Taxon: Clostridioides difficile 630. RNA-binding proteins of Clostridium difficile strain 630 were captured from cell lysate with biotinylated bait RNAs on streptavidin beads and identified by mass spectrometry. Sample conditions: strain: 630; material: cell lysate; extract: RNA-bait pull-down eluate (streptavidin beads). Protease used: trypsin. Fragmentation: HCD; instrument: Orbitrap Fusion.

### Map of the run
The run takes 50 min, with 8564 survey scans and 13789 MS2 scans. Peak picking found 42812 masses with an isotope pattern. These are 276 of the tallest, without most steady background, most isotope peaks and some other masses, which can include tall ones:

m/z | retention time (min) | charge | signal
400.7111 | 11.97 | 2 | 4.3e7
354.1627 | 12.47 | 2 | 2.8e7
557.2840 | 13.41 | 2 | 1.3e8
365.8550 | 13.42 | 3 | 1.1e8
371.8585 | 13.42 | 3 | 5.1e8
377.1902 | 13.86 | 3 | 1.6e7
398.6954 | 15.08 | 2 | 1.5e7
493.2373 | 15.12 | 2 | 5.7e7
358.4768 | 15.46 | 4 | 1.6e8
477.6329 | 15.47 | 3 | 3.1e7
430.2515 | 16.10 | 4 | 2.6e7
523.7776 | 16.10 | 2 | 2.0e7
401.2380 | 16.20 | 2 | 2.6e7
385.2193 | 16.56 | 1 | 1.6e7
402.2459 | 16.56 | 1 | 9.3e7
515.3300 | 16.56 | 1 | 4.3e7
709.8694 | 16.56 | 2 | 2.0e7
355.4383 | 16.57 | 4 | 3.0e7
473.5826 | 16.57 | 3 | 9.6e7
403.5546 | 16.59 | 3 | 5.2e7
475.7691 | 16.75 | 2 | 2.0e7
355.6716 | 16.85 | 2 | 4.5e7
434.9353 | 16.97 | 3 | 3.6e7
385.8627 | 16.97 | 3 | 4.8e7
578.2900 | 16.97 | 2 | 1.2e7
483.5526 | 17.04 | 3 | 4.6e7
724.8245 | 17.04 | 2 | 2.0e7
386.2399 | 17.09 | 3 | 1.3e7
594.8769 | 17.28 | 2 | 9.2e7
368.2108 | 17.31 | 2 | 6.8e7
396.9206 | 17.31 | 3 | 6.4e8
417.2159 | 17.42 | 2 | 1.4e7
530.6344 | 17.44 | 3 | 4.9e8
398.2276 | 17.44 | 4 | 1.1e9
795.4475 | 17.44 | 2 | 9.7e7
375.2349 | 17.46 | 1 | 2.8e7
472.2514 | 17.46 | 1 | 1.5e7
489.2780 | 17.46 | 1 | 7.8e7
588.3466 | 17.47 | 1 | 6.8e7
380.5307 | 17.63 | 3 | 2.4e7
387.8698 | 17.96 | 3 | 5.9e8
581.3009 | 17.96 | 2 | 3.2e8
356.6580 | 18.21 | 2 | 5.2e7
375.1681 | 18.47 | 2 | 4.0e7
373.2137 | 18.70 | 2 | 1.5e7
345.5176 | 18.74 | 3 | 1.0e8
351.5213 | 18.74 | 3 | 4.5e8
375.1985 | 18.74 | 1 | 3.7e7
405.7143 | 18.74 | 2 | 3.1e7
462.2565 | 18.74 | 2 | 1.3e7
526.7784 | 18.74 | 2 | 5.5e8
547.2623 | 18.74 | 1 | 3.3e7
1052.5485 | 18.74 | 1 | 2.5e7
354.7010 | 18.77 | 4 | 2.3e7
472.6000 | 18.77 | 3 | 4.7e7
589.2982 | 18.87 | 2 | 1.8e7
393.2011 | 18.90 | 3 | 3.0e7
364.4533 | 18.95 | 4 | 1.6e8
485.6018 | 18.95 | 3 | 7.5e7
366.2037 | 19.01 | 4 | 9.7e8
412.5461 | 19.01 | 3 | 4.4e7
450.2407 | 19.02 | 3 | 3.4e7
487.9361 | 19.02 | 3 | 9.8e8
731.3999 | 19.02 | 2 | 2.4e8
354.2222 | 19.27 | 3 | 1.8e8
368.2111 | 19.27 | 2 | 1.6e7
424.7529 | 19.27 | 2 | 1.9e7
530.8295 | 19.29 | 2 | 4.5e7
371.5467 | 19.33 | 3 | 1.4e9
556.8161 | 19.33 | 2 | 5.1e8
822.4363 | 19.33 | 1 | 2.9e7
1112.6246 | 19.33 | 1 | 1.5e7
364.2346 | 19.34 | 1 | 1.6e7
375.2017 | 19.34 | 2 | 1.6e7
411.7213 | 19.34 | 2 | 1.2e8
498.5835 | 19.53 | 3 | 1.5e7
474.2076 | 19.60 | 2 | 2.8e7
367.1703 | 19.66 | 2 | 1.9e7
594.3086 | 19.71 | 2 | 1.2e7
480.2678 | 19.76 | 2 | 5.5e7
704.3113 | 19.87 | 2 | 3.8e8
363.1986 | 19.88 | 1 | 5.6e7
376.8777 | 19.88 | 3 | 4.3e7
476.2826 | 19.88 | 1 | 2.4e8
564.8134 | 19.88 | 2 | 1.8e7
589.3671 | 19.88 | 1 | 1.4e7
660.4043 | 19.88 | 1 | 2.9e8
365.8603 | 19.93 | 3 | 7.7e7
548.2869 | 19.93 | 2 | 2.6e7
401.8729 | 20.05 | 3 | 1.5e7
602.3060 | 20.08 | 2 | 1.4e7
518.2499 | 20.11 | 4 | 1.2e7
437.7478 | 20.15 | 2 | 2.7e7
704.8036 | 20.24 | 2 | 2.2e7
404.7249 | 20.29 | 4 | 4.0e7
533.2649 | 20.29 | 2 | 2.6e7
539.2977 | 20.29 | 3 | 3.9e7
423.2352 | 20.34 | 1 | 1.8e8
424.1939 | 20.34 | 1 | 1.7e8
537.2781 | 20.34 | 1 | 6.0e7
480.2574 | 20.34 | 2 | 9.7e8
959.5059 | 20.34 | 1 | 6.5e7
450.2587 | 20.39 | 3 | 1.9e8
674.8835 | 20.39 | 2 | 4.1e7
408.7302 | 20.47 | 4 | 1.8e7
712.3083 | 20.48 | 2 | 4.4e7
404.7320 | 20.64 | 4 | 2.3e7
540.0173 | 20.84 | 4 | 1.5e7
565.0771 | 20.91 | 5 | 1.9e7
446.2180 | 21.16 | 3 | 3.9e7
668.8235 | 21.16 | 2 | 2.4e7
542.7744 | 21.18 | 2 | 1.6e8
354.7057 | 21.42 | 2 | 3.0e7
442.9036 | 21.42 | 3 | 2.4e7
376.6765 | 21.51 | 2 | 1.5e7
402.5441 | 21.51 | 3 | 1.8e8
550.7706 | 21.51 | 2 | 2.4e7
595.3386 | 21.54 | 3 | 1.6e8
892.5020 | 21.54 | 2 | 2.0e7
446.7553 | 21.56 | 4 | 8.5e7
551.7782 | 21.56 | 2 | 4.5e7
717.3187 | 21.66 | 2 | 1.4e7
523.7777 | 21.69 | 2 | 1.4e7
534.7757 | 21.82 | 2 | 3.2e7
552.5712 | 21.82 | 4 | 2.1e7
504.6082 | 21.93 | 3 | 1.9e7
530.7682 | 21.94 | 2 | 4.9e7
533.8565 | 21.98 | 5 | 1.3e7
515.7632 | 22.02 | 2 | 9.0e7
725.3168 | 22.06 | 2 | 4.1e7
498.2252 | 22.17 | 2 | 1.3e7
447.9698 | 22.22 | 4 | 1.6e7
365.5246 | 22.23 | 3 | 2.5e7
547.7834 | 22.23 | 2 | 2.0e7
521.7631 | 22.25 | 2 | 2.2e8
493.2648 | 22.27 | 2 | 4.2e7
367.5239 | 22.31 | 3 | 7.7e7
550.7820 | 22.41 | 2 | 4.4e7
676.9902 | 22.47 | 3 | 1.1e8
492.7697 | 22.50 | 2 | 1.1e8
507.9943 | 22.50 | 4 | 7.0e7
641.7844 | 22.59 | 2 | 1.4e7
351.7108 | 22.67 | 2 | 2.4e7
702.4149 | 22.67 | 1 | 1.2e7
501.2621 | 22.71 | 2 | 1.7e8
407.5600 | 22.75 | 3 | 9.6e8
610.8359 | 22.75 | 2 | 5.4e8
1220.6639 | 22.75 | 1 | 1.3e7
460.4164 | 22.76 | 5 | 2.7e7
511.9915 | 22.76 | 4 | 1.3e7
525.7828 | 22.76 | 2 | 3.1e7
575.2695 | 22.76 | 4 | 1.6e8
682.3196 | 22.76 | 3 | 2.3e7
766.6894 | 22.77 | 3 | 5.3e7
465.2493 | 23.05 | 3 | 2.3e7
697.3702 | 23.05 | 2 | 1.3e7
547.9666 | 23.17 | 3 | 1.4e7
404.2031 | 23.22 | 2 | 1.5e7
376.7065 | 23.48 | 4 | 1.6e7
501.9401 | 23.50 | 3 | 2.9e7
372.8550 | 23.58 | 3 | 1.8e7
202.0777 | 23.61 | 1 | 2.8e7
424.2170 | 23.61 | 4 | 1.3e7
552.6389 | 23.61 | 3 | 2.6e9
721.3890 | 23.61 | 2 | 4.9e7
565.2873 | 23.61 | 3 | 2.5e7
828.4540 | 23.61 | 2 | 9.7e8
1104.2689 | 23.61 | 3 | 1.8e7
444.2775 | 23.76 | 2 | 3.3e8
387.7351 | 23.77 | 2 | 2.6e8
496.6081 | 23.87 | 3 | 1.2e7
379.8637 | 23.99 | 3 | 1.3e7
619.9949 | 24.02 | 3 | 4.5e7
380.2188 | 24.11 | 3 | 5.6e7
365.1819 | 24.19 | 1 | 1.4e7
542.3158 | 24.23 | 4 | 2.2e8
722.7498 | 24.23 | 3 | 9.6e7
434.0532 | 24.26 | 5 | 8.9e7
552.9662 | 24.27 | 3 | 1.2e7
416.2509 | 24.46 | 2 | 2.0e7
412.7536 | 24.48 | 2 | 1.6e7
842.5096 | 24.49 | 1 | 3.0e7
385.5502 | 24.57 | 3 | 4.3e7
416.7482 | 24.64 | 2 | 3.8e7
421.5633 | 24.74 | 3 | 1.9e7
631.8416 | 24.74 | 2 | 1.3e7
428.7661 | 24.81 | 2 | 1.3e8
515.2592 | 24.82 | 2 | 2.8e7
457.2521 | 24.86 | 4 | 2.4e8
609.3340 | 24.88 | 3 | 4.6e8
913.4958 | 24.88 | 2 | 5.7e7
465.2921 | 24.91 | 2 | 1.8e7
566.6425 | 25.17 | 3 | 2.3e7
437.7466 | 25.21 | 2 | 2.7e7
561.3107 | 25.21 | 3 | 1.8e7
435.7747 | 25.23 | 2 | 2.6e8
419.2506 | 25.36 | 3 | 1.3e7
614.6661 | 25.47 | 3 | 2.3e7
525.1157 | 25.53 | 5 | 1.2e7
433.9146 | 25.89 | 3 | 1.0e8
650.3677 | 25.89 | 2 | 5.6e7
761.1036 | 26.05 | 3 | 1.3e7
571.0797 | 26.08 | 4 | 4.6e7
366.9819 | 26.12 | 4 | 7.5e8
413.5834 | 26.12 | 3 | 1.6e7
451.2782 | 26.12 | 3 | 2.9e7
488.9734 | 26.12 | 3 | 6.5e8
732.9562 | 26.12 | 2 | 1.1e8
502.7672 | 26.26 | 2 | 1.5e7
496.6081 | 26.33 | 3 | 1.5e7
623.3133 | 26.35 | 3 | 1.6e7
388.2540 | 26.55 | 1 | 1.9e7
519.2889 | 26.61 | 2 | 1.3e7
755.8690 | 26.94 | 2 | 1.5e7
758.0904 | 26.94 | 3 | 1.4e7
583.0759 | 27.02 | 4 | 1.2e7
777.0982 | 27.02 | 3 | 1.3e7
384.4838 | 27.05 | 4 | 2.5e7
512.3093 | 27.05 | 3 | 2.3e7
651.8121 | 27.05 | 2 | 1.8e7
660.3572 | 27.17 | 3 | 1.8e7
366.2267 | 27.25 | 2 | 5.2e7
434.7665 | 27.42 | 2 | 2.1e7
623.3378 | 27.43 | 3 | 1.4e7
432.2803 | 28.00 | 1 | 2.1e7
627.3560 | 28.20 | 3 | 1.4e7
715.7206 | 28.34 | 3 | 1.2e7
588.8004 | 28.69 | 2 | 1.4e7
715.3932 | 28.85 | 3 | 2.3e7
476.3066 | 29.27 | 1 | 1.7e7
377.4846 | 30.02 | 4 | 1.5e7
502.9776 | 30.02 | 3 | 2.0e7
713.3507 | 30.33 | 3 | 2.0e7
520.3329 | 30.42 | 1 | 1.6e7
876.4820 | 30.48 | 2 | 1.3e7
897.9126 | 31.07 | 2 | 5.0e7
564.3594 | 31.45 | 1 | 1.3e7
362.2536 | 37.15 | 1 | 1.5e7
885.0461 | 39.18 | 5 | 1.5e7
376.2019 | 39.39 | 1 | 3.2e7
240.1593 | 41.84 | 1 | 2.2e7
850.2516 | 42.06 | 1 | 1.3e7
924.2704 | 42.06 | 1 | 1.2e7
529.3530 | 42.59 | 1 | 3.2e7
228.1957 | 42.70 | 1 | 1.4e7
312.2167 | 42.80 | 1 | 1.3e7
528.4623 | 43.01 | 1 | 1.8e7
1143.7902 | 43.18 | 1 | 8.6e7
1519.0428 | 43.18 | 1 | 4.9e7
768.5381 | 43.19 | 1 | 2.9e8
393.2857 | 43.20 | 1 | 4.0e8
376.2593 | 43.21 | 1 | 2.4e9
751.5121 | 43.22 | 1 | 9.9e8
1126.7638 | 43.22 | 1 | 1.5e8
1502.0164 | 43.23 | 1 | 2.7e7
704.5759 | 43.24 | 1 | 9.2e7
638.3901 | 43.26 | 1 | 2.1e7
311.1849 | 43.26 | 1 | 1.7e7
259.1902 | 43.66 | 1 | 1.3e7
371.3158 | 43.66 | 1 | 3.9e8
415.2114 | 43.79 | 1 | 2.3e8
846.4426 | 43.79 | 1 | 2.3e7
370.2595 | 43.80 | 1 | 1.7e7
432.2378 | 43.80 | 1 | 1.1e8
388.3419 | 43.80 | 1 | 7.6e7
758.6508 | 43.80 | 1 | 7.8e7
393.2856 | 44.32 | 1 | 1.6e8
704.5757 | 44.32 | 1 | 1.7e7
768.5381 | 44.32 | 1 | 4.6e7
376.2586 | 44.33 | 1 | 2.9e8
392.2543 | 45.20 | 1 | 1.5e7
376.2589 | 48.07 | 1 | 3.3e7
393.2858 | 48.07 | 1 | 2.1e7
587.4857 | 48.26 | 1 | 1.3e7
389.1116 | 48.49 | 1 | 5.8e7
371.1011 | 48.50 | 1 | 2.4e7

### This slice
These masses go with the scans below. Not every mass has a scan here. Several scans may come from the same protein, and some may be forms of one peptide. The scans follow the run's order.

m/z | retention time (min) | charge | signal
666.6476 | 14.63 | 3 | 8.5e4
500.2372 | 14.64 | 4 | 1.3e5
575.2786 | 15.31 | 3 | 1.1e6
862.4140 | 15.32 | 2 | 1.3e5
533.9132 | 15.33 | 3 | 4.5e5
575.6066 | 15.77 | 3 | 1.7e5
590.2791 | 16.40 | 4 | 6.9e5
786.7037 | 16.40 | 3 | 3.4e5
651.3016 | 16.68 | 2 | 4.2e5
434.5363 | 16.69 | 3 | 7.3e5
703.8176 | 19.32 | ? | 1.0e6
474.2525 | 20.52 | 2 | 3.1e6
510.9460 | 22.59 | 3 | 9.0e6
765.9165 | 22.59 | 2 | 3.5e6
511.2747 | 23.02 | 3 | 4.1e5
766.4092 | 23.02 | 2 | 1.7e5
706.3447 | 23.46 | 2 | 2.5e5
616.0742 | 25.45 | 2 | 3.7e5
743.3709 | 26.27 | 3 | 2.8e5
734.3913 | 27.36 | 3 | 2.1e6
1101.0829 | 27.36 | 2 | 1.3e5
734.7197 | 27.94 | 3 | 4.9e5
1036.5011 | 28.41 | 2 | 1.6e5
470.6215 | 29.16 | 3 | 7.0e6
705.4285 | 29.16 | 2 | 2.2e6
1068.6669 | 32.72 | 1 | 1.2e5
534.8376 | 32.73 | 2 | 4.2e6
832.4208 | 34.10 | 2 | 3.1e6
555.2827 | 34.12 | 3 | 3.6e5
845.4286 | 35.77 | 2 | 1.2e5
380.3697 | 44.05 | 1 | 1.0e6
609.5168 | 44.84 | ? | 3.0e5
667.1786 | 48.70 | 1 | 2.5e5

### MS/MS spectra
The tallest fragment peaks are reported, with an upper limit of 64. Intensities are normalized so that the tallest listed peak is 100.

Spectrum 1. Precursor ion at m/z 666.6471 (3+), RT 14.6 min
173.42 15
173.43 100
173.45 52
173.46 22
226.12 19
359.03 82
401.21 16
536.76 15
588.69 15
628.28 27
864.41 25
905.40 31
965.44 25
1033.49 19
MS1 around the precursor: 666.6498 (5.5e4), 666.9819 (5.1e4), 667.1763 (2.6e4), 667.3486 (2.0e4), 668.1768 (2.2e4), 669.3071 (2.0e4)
Fragment assignments: b5 (628.28), y8 (864.41), b7 (905.40), y9 (965.44), b8 (1033.49)
Likeliest peptide: NQRNDYNKTTSVNDSNK
ID confidence: 90%
Other candidates: none
From: Transcription termination factor Rho (rho, Q180Y6)

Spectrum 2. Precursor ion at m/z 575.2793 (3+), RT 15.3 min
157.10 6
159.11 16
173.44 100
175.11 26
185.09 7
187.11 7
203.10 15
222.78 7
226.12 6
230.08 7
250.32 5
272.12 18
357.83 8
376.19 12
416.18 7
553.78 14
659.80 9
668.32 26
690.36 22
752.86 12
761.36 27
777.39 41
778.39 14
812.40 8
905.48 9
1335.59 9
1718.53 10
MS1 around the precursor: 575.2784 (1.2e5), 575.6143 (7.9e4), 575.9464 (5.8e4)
Fragment assignments: int SV-CO (159.11), a2 (175.11), b2-H2O (185.09), int SV (187.11), b2 (203.10), b3-H2O (272.12), y3 (376.19), int SVND (416.18), y10++ (553.78), y12-NH3++ (659.80), y12++ (668.32), y6 (690.36), y14-NH3++ (752.86), y14++ (761.36), y7 (777.39), y8 (905.48)
Likeliest peptide: TTSVNDSNKSSNISNR
ID confidence: 90%
Other candidates: none
From: Transcription termination factor Rho (rho, Q180Y6)

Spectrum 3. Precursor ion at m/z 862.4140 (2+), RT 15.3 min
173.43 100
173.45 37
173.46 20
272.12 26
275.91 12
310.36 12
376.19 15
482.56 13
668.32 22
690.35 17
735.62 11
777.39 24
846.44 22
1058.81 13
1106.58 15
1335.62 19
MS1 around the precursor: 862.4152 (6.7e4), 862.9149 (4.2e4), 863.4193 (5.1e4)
The same neutral mass as scan 2, in a different charge state and at about the same time. Recurring here: scan 2's y3, y6, y7 and y12++.
Fragment assignments: b3-H2O (272.12), y3 (376.19), y12++ (668.32), y6 (690.35), y7 (777.39), y12 (1335.62)
Likeliest peptide: TTSVNDSNKSSNISNR
ID confidence: 90%
Other candidates: none
From: Transcription termination factor Rho (rho, Q180Y6)

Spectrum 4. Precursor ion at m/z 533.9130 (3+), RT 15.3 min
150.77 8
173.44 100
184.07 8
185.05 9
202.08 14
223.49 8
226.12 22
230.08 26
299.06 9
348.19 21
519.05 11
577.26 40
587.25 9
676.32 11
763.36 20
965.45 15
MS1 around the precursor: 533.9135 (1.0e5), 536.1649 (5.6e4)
Fragment assignments: a2 (202.08), b2 (230.08), y3 (348.19), y5 (577.26), y6 (676.32), y7 (763.36), y9 (965.45)
Likeliest peptide: NDYNKTTSVNDSNK
ID confidence: 90%
Other candidates: none
From: Transcription termination factor Rho (rho, Q180Y6)

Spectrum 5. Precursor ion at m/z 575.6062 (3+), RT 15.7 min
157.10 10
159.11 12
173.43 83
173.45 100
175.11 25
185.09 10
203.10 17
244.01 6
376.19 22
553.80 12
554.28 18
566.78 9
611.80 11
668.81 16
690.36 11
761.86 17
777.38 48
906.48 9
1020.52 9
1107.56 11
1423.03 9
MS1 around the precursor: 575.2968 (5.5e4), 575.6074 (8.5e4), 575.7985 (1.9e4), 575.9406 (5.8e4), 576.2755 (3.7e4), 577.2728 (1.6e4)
Compared with scan 2, the neutral mass is about 0.98 Da heavier. The peaks in common include that scan's b2, y3, y6 and y7. Shifted by that mass, divided by the ion's charge: scan 2's y10++ to 554.28, y12++ to 668.81, y14++ to 761.86.
Fragment assignments: a2 (175.11), b2-H2O (185.09), b2 (203.10), y3 (376.19), y10++ (554.28), y12++ (668.81), y6 (690.36), y14++ (761.86), y7 (777.38), y9 (1020.52), y10 (1107.56)
Likeliest peptide: TTSVNDSN[Deamidated]KSSNISNR
ID confidence: 85%
Other candidates: none
From: Transcription termination factor Rho (rho, Q180Y6)

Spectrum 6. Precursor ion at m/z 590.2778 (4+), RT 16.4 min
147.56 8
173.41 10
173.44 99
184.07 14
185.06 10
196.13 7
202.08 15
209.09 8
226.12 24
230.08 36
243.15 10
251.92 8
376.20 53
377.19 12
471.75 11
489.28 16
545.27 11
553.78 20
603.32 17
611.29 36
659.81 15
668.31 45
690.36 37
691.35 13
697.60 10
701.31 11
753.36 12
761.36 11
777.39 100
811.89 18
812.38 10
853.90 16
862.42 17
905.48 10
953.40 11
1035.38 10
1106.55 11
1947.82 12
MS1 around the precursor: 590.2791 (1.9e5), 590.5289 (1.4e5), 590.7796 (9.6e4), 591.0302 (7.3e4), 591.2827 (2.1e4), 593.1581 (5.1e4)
Compared with scan 2, this peptide measures about 634.27 Da heavier. Recurring here: that scan's y3, y6, y7, y8, y10++, y12++ and y14++.
Fragment assignments: a2 (202.08), b2 (230.08), int NK (243.15), y3 (376.20), y4 (489.28), y10-NH3++ (545.27), y10++ (553.78), y5 (603.32), y11++ (611.29), y12-NH3++ (659.81), y12++ (668.31), y6 (690.36), y14++ (761.36), y7 (777.39), y15++ (811.89), y16-NH3++ (853.90), y16++ (862.42), y8 (905.48), y10 (1106.55)
Likeliest peptide: NDYNKTTSVNDSNKSSNISNR
ID confidence: 99%
Other candidates: none
From: Transcription termination factor Rho (rho, Q180Y6)

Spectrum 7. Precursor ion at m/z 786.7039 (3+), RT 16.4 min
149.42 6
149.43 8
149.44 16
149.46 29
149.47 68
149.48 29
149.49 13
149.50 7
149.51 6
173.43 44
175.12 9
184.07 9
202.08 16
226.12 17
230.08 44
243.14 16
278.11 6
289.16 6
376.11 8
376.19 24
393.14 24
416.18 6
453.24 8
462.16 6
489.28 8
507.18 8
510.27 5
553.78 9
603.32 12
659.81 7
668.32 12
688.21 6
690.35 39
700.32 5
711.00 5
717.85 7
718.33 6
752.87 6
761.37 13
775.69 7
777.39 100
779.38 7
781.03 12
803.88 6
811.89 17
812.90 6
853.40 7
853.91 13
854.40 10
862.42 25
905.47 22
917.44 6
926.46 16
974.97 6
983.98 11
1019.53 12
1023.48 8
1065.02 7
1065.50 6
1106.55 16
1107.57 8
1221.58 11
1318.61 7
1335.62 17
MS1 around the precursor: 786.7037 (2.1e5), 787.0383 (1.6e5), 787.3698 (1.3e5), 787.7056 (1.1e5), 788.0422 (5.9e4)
The same neutral mass as scan 6, in a different charge state and at about the same time. Shared peaks include scan 6's y7, y8, y10, y10++, y12++, y14++, y15++ and y16++.
Fragment assignments: y1 (175.12), a2 (202.08), b2 (230.08), int NK (243.14), int YN (278.11), y2 (289.16), b3-NH3 (376.11), y3 (376.19), b3 (393.14), int SVND (416.18), y8++ (453.24), y4 (489.28), b4 (507.18), y9++ (510.27), y10++ (553.78), y5 (603.32), y12-NH3++ (659.81), y12++ (668.32), y6 (690.35), y13++ (717.85), y14++ (761.37), y7 (777.39), p-NH3+++ (781.03), y15++ (811.89), y16-H2O++ (853.40), y16-NH3++ (853.91), y16++ (862.42), y8 (905.47), y17-H2O++ (917.44), y17++ (926.46), y18-NH3++ (974.97), y9 (1019.53), b9 (1023.48), y19++ (1065.02), y10 (1106.55), y11 (1221.58), y12-NH3 (1318.61), y12 (1335.62)
Likeliest peptide: NDYNKTTSVNDSNKSSNISNR
ID confidence: 99%
Other candidates: none
From: Transcription termination factor Rho (rho, Q180Y6)

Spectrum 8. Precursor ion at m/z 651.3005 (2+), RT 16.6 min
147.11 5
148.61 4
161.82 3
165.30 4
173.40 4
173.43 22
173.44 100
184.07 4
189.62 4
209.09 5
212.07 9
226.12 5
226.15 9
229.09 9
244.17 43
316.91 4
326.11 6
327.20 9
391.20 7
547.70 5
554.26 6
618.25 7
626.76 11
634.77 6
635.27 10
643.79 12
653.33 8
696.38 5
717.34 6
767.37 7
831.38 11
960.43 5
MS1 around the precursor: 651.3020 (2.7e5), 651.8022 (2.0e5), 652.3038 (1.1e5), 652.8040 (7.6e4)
Fragment assignments: y1 (147.11), b2-NH3 (212.07), y2-H2O (226.15), b2 (229.09), y2 (244.17), b3-NH3 (326.11), y3-CH4SO (327.20), y3 (391.20), y4 (554.26), y5-CH4SO (653.33), y6-CH4SO (767.37), y6 (831.38)
Likeliest peptide: NNNKNYYM[Oxidation]PK
ID confidence: 99%
Other candidates: none
From: Transcription termination factor Rho (rho, Q180Y6)

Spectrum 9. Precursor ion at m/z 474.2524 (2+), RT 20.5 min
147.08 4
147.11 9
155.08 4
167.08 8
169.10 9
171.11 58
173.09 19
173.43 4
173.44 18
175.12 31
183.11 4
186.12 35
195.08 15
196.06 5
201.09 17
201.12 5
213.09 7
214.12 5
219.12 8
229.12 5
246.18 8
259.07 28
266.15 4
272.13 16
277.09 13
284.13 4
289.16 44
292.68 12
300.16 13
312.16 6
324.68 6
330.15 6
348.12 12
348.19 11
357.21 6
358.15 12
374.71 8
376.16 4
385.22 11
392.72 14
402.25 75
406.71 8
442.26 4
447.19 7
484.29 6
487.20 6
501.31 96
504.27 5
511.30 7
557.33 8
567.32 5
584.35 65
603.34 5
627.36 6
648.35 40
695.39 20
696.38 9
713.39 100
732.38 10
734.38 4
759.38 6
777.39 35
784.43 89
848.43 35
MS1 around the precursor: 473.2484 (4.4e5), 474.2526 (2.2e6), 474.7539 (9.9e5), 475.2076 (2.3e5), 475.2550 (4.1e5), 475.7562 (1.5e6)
Fragment assignments: b2 (171.11), int AE-CO (173.09), y1 (175.12), int AE (201.09), y2-NH3 (272.13), int EM[Oxidation] (277.09), y2 (289.16), y5-CH4SO++ (292.68), b3 (300.16), y5++ (324.68), int AEM[Oxidation] (348.12), y3-NH3 (385.22), y3 (402.25), p-CH4SO++ (442.26), b4 (447.19), y4-NH3 (484.29), y4 (501.31), y5-CH4SO (584.35), y5 (648.35), y6-CH4SO (713.39), y6-H2O (759.38), y6 (777.39), y7-CH4SO (784.43), y7 (848.43)
Likeliest peptide: VAEM[Oxidation]VLNR
ID confidence: 99%
Other candidates: none
From: Transcription termination factor Rho (rho, Q180Y6)

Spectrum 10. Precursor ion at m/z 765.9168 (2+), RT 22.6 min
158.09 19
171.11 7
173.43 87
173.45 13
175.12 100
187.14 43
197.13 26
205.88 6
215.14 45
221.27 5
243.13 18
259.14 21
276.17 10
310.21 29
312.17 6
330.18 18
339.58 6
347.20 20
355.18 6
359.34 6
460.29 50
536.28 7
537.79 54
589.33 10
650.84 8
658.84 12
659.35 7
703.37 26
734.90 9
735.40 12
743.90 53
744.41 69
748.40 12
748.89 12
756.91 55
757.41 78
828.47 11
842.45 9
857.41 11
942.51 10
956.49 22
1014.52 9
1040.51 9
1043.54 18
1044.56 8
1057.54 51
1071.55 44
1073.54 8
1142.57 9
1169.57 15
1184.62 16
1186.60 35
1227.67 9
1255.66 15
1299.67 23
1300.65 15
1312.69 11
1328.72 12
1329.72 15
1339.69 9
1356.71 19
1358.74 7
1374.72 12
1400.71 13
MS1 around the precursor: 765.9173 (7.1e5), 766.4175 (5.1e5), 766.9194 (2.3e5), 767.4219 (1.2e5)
Fragment assignments: y1-NH3 (158.09), y1 (175.12), a2 (187.14), b2-H2O (197.13), b2 (215.14), int LE (243.13), y2-NH3 (259.14), y2 (276.17), b3-H2O (310.21), y3-NH3 (330.18), y3 (347.20), y4 (460.29), b9++ (536.28), y9++ (537.79), y5 (589.33), y11++ (658.84), y6 (703.37), p-H2O++ (756.91), p-NH3++ (757.41), b7 (828.47), y7-NH3 (842.45), b8 (942.51), y8-NH3 (956.49), y9-NH3 (1057.54), b9 (1071.55), b10 (1184.62), y10-NH3 (1186.60), a11 (1227.67), b11 (1255.66), y11-NH3 (1299.67), a12 (1328.72), a12 isotope (1329.72), b12-NH3 (1339.69), b12 (1356.71), y12-NH3 (1400.71)
Likeliest peptide: LTLETNRNEIATR
ID confidence: 99%
Other candidates: none
From: Transcription termination factor Rho (rho, Q180Y6)

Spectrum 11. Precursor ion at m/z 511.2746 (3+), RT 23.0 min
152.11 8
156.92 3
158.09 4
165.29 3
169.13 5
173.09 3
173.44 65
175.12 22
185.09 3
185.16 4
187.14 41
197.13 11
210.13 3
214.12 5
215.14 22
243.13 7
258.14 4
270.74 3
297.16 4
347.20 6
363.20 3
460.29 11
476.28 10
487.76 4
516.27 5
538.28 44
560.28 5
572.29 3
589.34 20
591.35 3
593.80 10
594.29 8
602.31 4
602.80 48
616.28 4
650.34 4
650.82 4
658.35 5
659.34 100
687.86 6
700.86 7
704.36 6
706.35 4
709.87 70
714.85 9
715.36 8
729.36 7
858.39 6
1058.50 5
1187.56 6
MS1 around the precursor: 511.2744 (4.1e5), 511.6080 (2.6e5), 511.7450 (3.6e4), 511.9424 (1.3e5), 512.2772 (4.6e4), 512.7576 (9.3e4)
Against scan 10, this peptide measures about 0.98 Da heavier. Shared peaks include that scan's b2, y1, y3 and y4. Shifted by that mass, divided by the ion's charge: scan 10's y6 to 704.36, y9++ to 538.28, y11++ to 659.34.
Fragment assignments: y1-NH3 (158.09), y1 (175.12), a2 (187.14), b2-H2O (197.13), b2 (215.14), int LE (243.13), y3 (347.20), y4 (460.29), y8++ (487.76), y9++ (538.28), y10-H2O++ (593.80), y10-NH3++ (594.29), y10++ (602.80), y11-H2O++ (650.34), y11-NH3++ (650.82), y11++ (659.34), y12-H2O++ (700.86), y6 (704.36), y12++ (709.87)
Likeliest peptide: LTLETNRN[Deamidated]EIATR
ID confidence: 98%
Other candidates: none
From: Transcription termination factor Rho (rho, Q180Y6)

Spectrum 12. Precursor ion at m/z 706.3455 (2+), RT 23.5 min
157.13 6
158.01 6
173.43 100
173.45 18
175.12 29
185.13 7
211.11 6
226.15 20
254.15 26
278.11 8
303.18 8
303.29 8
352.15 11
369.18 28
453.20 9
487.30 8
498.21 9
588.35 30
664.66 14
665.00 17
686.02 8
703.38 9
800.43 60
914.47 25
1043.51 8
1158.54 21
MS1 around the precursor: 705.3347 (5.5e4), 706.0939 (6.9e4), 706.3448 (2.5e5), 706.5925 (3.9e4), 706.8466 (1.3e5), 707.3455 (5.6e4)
Fragment assignments: int AI-CO (157.13), y1 (175.12), int AI (185.13), a2 (226.15), b2 (254.15), y2 (303.18), b3-NH3 (352.15), b3 (369.18), y4 (487.30), b4 (498.21), y5 (588.35), y6 (703.38), y7 (800.43), y8 (914.47), y9 (1043.51), y10 (1158.54)
Likeliest peptide: [Delta:H(2)C(2)]-INDENPDTAIQR
ID confidence: 80%
Other candidates: none
From: Transcription termination factor Rho (rho, Q180Y6), if the peptide is right

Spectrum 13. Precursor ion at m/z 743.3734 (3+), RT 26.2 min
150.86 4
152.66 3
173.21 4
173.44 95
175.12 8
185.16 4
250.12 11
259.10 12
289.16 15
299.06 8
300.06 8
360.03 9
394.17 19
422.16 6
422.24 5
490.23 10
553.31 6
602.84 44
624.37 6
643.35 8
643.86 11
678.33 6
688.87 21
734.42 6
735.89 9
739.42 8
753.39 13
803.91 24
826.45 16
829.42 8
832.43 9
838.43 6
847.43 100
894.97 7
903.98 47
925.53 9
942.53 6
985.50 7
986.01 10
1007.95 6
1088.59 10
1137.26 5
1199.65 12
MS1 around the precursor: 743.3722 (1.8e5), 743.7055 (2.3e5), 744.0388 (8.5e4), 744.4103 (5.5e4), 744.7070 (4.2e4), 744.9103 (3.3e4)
Fragment assignments: y1 (175.12), b3 (259.10), a4 (394.17), b4 (422.16), y7++ (422.24), y9++ (553.31), y10++ (602.84), y12++ (688.87), y6-NH3 (739.42), y13++ (753.39), y14++ (803.91), y7-NH3 (826.45), y15-H2O++ (838.43), y15++ (847.43), y16-H2O++ (894.97), y16++ (903.98), y8-NH3 (925.53), y8 (942.53), y17++ (985.50), y17++ isotope (986.01), y9-NH3 (1088.59)
Likeliest peptide: GSNYLSTEGDVYVSPSQIRR
ID confidence: 99%
Other candidates: none
From: Transcription termination factor Rho (rho, Q180Y6)

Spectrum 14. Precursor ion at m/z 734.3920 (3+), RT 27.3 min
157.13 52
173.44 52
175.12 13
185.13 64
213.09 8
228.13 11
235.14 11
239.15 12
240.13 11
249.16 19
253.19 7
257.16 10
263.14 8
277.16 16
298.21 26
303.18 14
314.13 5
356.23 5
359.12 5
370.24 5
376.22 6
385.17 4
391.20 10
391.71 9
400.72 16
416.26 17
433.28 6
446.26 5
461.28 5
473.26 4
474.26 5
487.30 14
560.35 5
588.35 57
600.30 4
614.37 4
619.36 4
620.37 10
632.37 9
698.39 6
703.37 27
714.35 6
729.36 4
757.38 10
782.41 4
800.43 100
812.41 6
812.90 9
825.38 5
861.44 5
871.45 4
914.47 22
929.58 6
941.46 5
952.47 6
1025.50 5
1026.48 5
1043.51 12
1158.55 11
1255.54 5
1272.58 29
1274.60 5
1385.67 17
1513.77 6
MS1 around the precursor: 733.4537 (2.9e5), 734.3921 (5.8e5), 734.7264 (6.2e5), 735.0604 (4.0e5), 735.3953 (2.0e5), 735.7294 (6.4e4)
Fragment assignments: a2 (157.13), y1 (175.12), b2 (185.13), int PD (213.09), int VQ (228.13), int YV-CO (235.14), int LY-CO (249.16), int QK (257.16), int YV (263.14), int LY (277.16), b3 (298.21), y2 (303.18), int PDT (314.13), int VQK (356.23), int NDE (359.12), int LYV (376.22), int PDTA (385.17), int YVQ (391.20), y7-H2O++ (391.71), y7++ (400.72), y3 (416.26), a4 (433.28), b4 (461.28), y4 (487.30), b5 (560.35), y5 (588.35), y6 (703.37), y13++ (757.38), y7-H2O (782.41), y7 (800.43), y14-H2O++ (812.41), y14-NH3++ (812.90), y8 (914.47), b8 (929.58), y16++ (952.47), y9-H2O (1025.50), y9-NH3 (1026.48), y9 (1043.51), y10 (1158.55), y11-NH3 (1255.54), y11 (1272.58), y12 (1385.67), y13 (1513.77)
Likeliest peptide: ALLYVQKINDENPDTAIQR
ID confidence: 99%
Other candidates: none
From: Transcription termination factor Rho (rho, Q180Y6)

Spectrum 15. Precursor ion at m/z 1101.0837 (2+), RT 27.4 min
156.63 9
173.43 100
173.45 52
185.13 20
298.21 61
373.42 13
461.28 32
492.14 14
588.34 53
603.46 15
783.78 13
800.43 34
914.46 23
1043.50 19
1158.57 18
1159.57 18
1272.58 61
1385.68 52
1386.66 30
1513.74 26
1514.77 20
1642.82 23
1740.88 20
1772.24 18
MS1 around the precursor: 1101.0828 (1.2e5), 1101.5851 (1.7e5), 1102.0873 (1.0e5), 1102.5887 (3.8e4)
The same neutral mass as scan 14, in a different charge state and at about the same time. Shared peaks include scan 14's b4, y5, y7, y8, y9, y11, y12 and y13.
Fragment assignments: b2 (185.13), b3 (298.21), b4 (461.28), y5 (588.34), y7 (800.43), y8 (914.46), y9 (1043.50), y11 (1272.58), y12 (1385.68), y13 (1513.74), y15 (1740.88)
Likeliest peptide: ALLYVQKINDENPDTAIQR
ID confidence: 99%
Other candidates: none
From: Transcription termination factor Rho (rho, Q180Y6)

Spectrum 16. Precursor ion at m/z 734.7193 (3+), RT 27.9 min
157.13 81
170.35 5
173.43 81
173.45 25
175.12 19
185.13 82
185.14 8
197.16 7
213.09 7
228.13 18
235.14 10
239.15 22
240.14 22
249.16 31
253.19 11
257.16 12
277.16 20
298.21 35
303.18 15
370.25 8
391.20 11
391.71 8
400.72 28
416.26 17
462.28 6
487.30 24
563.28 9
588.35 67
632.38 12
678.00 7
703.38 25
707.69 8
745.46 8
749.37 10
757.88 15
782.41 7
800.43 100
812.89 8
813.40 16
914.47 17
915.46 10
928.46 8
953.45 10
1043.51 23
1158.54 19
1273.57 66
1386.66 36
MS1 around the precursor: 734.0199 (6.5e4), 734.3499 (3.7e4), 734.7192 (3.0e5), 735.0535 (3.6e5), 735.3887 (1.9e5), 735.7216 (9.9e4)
Compared with scan 14, this peptide measures about 0.98 Da heavier. The peaks in common include that scan's y4, y5, y6, y7, y7++, y8, y9 and y10. Moved by the same mass, divided by the ion's charge: scan 14's y11 to 1273.57, y12 to 1386.66, y13++ to 757.88.
Fragment assignments: a2 (157.13), y1 (175.12), b2 (185.13), int PD (213.09), int VQ (228.13), int LY-CO (249.16), int QK (257.16), int LY (277.16), b3 (298.21), y2 (303.18), int QKI (370.25), int YVQ (391.20), y7-H2O++ (391.71), y7++ (400.72), y3 (416.26), y4 (487.30), y5 (588.35), y6 (703.38), y13-NH3++ (749.37), y13++ (757.88), y7 (800.43), y14-NH3++ (813.40), y8 (914.47), y9 (1043.51), y10 (1158.54), y11 (1273.57), y12 (1386.66)
Likeliest peptide: ALLYVQKIN[Deamidated]DENPDTAIQR
ID confidence: 98%
Other candidates: none
From: Transcription termination factor Rho (rho, Q180Y6)

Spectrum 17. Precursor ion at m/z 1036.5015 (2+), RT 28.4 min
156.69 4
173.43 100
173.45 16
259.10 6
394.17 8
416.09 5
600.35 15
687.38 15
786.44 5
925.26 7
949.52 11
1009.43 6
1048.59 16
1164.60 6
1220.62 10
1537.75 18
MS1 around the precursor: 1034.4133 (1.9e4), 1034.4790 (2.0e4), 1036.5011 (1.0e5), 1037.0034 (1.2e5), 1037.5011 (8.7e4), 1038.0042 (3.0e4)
Fragment assignments: b3 (259.10), y5 (600.35), y6 (687.38), y7 (786.44), y8 (949.52), y9 (1048.59), y11 (1220.62), y14 (1537.75)
Likeliest peptide: GSNYLSTEGDVYVSPSQIR
ID confidence: 90%
Other candidates: none
From: Transcription termination factor Rho (rho, Q180Y6)

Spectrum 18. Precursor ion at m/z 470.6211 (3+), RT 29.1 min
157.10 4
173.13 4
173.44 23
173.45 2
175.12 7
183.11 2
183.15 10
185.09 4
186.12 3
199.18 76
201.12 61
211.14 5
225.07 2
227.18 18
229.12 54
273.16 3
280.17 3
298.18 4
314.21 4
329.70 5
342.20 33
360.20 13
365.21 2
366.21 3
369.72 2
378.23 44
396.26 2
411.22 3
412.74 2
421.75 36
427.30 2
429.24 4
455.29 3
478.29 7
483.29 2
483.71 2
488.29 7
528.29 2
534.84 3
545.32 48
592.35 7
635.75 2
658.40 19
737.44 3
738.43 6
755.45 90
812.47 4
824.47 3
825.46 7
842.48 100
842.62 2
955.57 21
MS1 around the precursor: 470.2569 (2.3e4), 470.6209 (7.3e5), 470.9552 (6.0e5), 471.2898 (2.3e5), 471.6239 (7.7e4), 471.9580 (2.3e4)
Fragment assignments: int SP-CO (157.10), int IS-CO (173.13), y1 (175.12), int IS-H2O (183.11), int PI-CO (183.15), int SP (185.09), int GK (186.12), a2 (199.18), int IS (201.12), int PI (211.14), b2 (227.18), int ID (229.12), y5++ (273.16), int ISP-H2O (280.17), int ISP (298.18), a3 (314.21), y6++ (329.70), b3 (342.20), y3 (360.20), y7++ (378.23), int PIGK (396.26), y8-H2O++ (412.74), y8++ (421.75), int DLIS (429.24), b4 (455.29), y9++ (478.29), y4 (488.29), y5-NH3 (528.29), y10++ (534.84), y5 (545.32), y11++ (592.35), y6 (658.40), y7-NH3 (738.43), y7 (755.45), y8-H2O (824.47), y8-NH3 (825.46), y8 (842.48), y9 (955.57)
Likeliest peptide: IIDLISPIGKGQR
ID confidence: 99%
Other candidates: none
From: Transcription termination factor Rho (rho, Q180Y6)

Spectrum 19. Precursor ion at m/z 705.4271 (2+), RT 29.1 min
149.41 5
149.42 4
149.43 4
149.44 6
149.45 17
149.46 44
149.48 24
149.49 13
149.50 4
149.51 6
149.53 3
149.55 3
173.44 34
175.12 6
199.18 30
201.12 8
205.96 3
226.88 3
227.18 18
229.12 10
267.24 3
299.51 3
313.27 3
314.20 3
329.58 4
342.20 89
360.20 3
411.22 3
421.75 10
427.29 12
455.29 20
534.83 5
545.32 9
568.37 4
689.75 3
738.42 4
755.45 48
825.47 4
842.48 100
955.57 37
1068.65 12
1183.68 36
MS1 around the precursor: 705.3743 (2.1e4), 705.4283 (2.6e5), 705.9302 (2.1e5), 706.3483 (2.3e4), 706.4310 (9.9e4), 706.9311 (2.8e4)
The same neutral mass as scan 18, at another charge and at about the same time. Shared peaks include that scan's y1, y3, y5, y7, y8, y8++, y9 and y10++.
Fragment assignments: y1 (175.12), a2 (199.18), int IS (201.12), b2 (227.18), int ID (229.12), a3 (314.20), b3 (342.20), y3 (360.20), y8++ (421.75), a4 (427.29), b4 (455.29), y10++ (534.83), y5 (545.32), b5 (568.37), y7-NH3 (738.42), y7 (755.45), y8-NH3 (825.47), y8 (842.48), y9 (955.57), y10 (1068.65), y11 (1183.68)
Likeliest peptide: IIDLISPIGKGQR
ID confidence: 99%
Other candidates: none
From: Transcription termination factor Rho (rho, Q180Y6)

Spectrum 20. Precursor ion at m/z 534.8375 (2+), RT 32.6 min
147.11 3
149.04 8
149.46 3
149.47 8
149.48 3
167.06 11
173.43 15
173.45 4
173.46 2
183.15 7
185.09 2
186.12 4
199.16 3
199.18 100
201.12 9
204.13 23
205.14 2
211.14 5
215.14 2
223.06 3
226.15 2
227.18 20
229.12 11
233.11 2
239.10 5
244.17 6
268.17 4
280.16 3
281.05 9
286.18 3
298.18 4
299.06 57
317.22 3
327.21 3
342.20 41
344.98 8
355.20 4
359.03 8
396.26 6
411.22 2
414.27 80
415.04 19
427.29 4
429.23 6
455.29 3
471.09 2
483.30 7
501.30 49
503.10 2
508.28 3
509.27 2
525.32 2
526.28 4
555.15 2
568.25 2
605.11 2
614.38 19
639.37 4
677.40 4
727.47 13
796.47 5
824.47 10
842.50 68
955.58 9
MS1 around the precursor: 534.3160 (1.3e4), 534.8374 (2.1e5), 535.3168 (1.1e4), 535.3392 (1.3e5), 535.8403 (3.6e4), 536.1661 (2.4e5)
Relative to scan 19, the neutral mass is about 341.18 Da lighter. Shared peaks include scan 19's b2, b3 and b4. Shifted by that mass: that scan's y5 to 204.13 (y2 here), y7 to 414.27 (y4 here), y8 to 501.30 (y5 here), y9 to 614.38 (y6 here), y10 to 727.47 (y7 here).
Fragment assignments: y1 (147.11), int PI-CO (183.15), int SP (185.09), y2-H2O (186.12), a2 (199.18), int IS (201.12), y2 (204.13), int PI (211.14), b2 (227.18), int ID (229.12), int PIG (268.17), int ISP-H2O (280.16), int ISP (298.18), y3 (317.22), b3 (342.20), int SPIG (355.20), y4-H2O (396.26), y4 (414.27), a4 (427.29), int DLIS (429.23), b4 (455.29), y5-H2O (483.30), y5 (501.30), y6 (614.38), y7 (727.47), y8 (842.50), y9 (955.58)
Likeliest peptide: IIDLISPIGK
ID confidence: 99%
Other candidates: none
From: Transcription termination factor Rho (rho, Q180Y6)

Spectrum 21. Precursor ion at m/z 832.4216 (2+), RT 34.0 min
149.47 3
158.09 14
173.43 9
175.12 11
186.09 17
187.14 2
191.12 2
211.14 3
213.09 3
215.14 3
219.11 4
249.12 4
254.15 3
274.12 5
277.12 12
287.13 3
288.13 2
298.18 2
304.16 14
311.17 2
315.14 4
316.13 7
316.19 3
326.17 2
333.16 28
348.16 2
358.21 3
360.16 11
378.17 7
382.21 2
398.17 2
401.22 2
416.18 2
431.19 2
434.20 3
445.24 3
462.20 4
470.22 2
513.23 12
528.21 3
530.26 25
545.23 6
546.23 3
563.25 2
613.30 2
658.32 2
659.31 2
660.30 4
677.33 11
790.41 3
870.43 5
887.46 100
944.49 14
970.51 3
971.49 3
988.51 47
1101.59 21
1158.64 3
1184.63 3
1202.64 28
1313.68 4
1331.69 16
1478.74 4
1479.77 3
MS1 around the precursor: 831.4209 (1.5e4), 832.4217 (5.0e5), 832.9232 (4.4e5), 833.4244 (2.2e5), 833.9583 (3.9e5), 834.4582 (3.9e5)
Fragment assignments: a2 (158.09), y1 (175.12), b2 (186.09), int TL-CO (187.14), int AF-CO (191.12), int PI (211.14), int TL (215.14), int AF (219.11), int FE-CO (249.12), int FE (277.12), y2-NH3 (287.13), int TLT-H2O (298.18), y2 (304.16), b3-H2O (315.14), b3-NH3 (316.13), int TLT (316.19), b3 (333.16), int AFE (348.16), int PIF (358.21), int FET-H2O (360.16), int FET (378.17), y3-NH3 (416.18), a4 (434.20), b4 (462.20), y4-NH3 (513.23), y4 (530.26), b5-H2O (545.23), b5 (563.25), b6-H2O (658.32), y5-NH3 (660.30), y5 (677.33), y6 (790.41), y7-NH3 (870.43), y7 (887.46), y8-NH3 (971.49), y8 (988.51), y9 (1101.59), y10-H2O (1184.63), y10 (1202.64), y11-H2O (1313.68), y11 (1331.69)
Likeliest peptide: NAFETLTPIFPEER
ID confidence: 99%
Other candidates: none
From: Transcription termination factor Rho (rho, Q180Y6)

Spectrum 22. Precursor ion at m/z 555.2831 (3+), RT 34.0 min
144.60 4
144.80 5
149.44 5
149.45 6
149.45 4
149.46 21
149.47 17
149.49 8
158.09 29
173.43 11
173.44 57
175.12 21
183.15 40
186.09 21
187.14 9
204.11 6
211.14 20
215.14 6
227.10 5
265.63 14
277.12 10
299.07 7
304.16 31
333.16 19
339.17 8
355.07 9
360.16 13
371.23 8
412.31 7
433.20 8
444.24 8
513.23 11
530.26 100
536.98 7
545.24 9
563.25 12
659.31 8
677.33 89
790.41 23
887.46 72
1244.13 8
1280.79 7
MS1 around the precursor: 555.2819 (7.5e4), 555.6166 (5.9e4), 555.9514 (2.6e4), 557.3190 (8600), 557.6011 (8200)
Same neutral mass as scan 21, at another charge and at about the same time. Shared peaks include that scan's b3, b5, y1, y2, y4, y5, y6 and y7.
Fragment assignments: a2 (158.09), y1 (175.12), int PI-CO (183.15), b2 (186.09), int TL-CO (187.14), int PI (211.14), int TL (215.14), int PE (227.10), y4++ (265.63), int FE (277.12), y2 (304.16), b3 (333.16), y5++ (339.17), y3 (433.20), y7++ (444.24), y4-NH3 (513.23), y4 (530.26), b5-H2O (545.24), b5 (563.25), b6-NH3 (659.31), y5 (677.33), y6 (790.41), y7 (887.46)
Likeliest peptide: NAFETLTPIFPEER
ID confidence: 99%
Other candidates: none
From: Transcription termination factor Rho (rho, Q180Y6)

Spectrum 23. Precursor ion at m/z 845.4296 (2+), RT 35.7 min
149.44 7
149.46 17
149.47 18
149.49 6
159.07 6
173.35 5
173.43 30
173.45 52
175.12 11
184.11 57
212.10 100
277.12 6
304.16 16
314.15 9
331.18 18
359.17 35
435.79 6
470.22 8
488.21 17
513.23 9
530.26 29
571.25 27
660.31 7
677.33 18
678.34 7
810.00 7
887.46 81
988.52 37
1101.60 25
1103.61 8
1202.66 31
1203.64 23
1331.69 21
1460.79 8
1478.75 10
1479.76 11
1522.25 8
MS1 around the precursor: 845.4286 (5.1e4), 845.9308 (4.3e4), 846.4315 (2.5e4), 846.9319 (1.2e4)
Against scan 21, this peptide measures about 26.02 Da heavier. Shared peaks include that scan's y2, y4, y5, y7, y8, y9, y10 and y11. Shifted by that mass: that scan's b2 to 212.10, b3 to 359.17, b4 to 488.21.
Fragment assignments: y1 (175.12), a2 (184.11), b2 (212.10), int FE (277.12), y2 (304.16), a3 (331.18), b3 (359.17), b4 (488.21), y4-NH3 (513.23), y4 (530.26), b5-H2O (571.25), y5-NH3 (660.31), y5 (677.33), y7 (887.46), y8 (988.52), y9 (1101.60), y10 (1202.66), y11 (1331.69), y12 (1478.75), y12 isotope (1479.76)
Likeliest peptide: [Delta:H(2)C(2)]-NAFETLTPIFPEER
ID confidence: 90%
Other candidates: none
From: Transcription termination factor Rho (rho, Q180Y6)

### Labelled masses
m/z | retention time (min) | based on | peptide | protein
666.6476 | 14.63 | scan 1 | NQRNDYNKTTSVNDSNK | rho
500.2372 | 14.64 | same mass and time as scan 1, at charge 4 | NQRNDYNKTTSVNDSNK | rho
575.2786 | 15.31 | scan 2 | TTSVNDSNKSSNISNR | rho
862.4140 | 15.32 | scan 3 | TTSVNDSNKSSNISNR | rho
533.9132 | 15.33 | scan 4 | NDYNKTTSVNDSNK | rho
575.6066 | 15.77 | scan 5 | TTSVNDSN[Deamidated]KSSNISNR | rho
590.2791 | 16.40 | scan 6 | NDYNKTTSVNDSNKSSNISNR | rho
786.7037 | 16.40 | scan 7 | NDYNKTTSVNDSNKSSNISNR | rho
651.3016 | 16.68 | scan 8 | NNNKNYYM[Oxidation]PK | rho
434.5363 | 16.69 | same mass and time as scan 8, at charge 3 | NNNKNYYM[Oxidation]PK | rho
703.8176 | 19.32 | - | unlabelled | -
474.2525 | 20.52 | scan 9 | VAEM[Oxidation]VLNR | rho
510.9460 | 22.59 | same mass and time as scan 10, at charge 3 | LTLETNRNEIATR | rho
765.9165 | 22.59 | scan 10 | LTLETNRNEIATR | rho
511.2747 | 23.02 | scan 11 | LTLETNRN[Deamidated]EIATR | rho
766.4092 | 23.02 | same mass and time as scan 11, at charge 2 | LTLETNRN[Deamidated]EIATR | rho
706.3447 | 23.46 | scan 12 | [Delta:H(2)C(2)]-INDENPDTAIQR (uncertain) | rho, if the peptide is right
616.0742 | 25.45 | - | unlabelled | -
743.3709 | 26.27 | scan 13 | GSNYLSTEGDVYVSPSQIRR | rho
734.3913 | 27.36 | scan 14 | ALLYVQKINDENPDTAIQR | rho
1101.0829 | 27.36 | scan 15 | ALLYVQKINDENPDTAIQR | rho
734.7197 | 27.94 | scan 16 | ALLYVQKIN[Deamidated]DENPDTAIQR | rho
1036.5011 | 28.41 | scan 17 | GSNYLSTEGDVYVSPSQIR | rho
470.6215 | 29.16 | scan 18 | IIDLISPIGKGQR | rho
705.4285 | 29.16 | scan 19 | IIDLISPIGKGQR | rho
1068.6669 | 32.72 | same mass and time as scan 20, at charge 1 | IIDLISPIGK | rho
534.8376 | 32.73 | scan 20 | IIDLISPIGK | rho
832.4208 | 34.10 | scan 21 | NAFETLTPIFPEER | rho
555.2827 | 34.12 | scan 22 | NAFETLTPIFPEER | rho
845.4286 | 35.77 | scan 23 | [Delta:H(2)C(2)]-NAFETLTPIFPEER | rho
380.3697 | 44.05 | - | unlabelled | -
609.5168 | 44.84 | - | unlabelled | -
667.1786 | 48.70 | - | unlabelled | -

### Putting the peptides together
- Scans 1, 2, 3, 4, 5, 6, 7, 8, 9, 10, 11, 13, 14, 15, 16, 17, 18, 19, 20, 21, 22 and 23: 13 peptides of Transcription termination factor Rho (rho, Q180Y6). These scans cover residues 111-134, 138-147, 182-201, 225-283 and 352-359 of its 529 residues. Scan 12 may belong here too.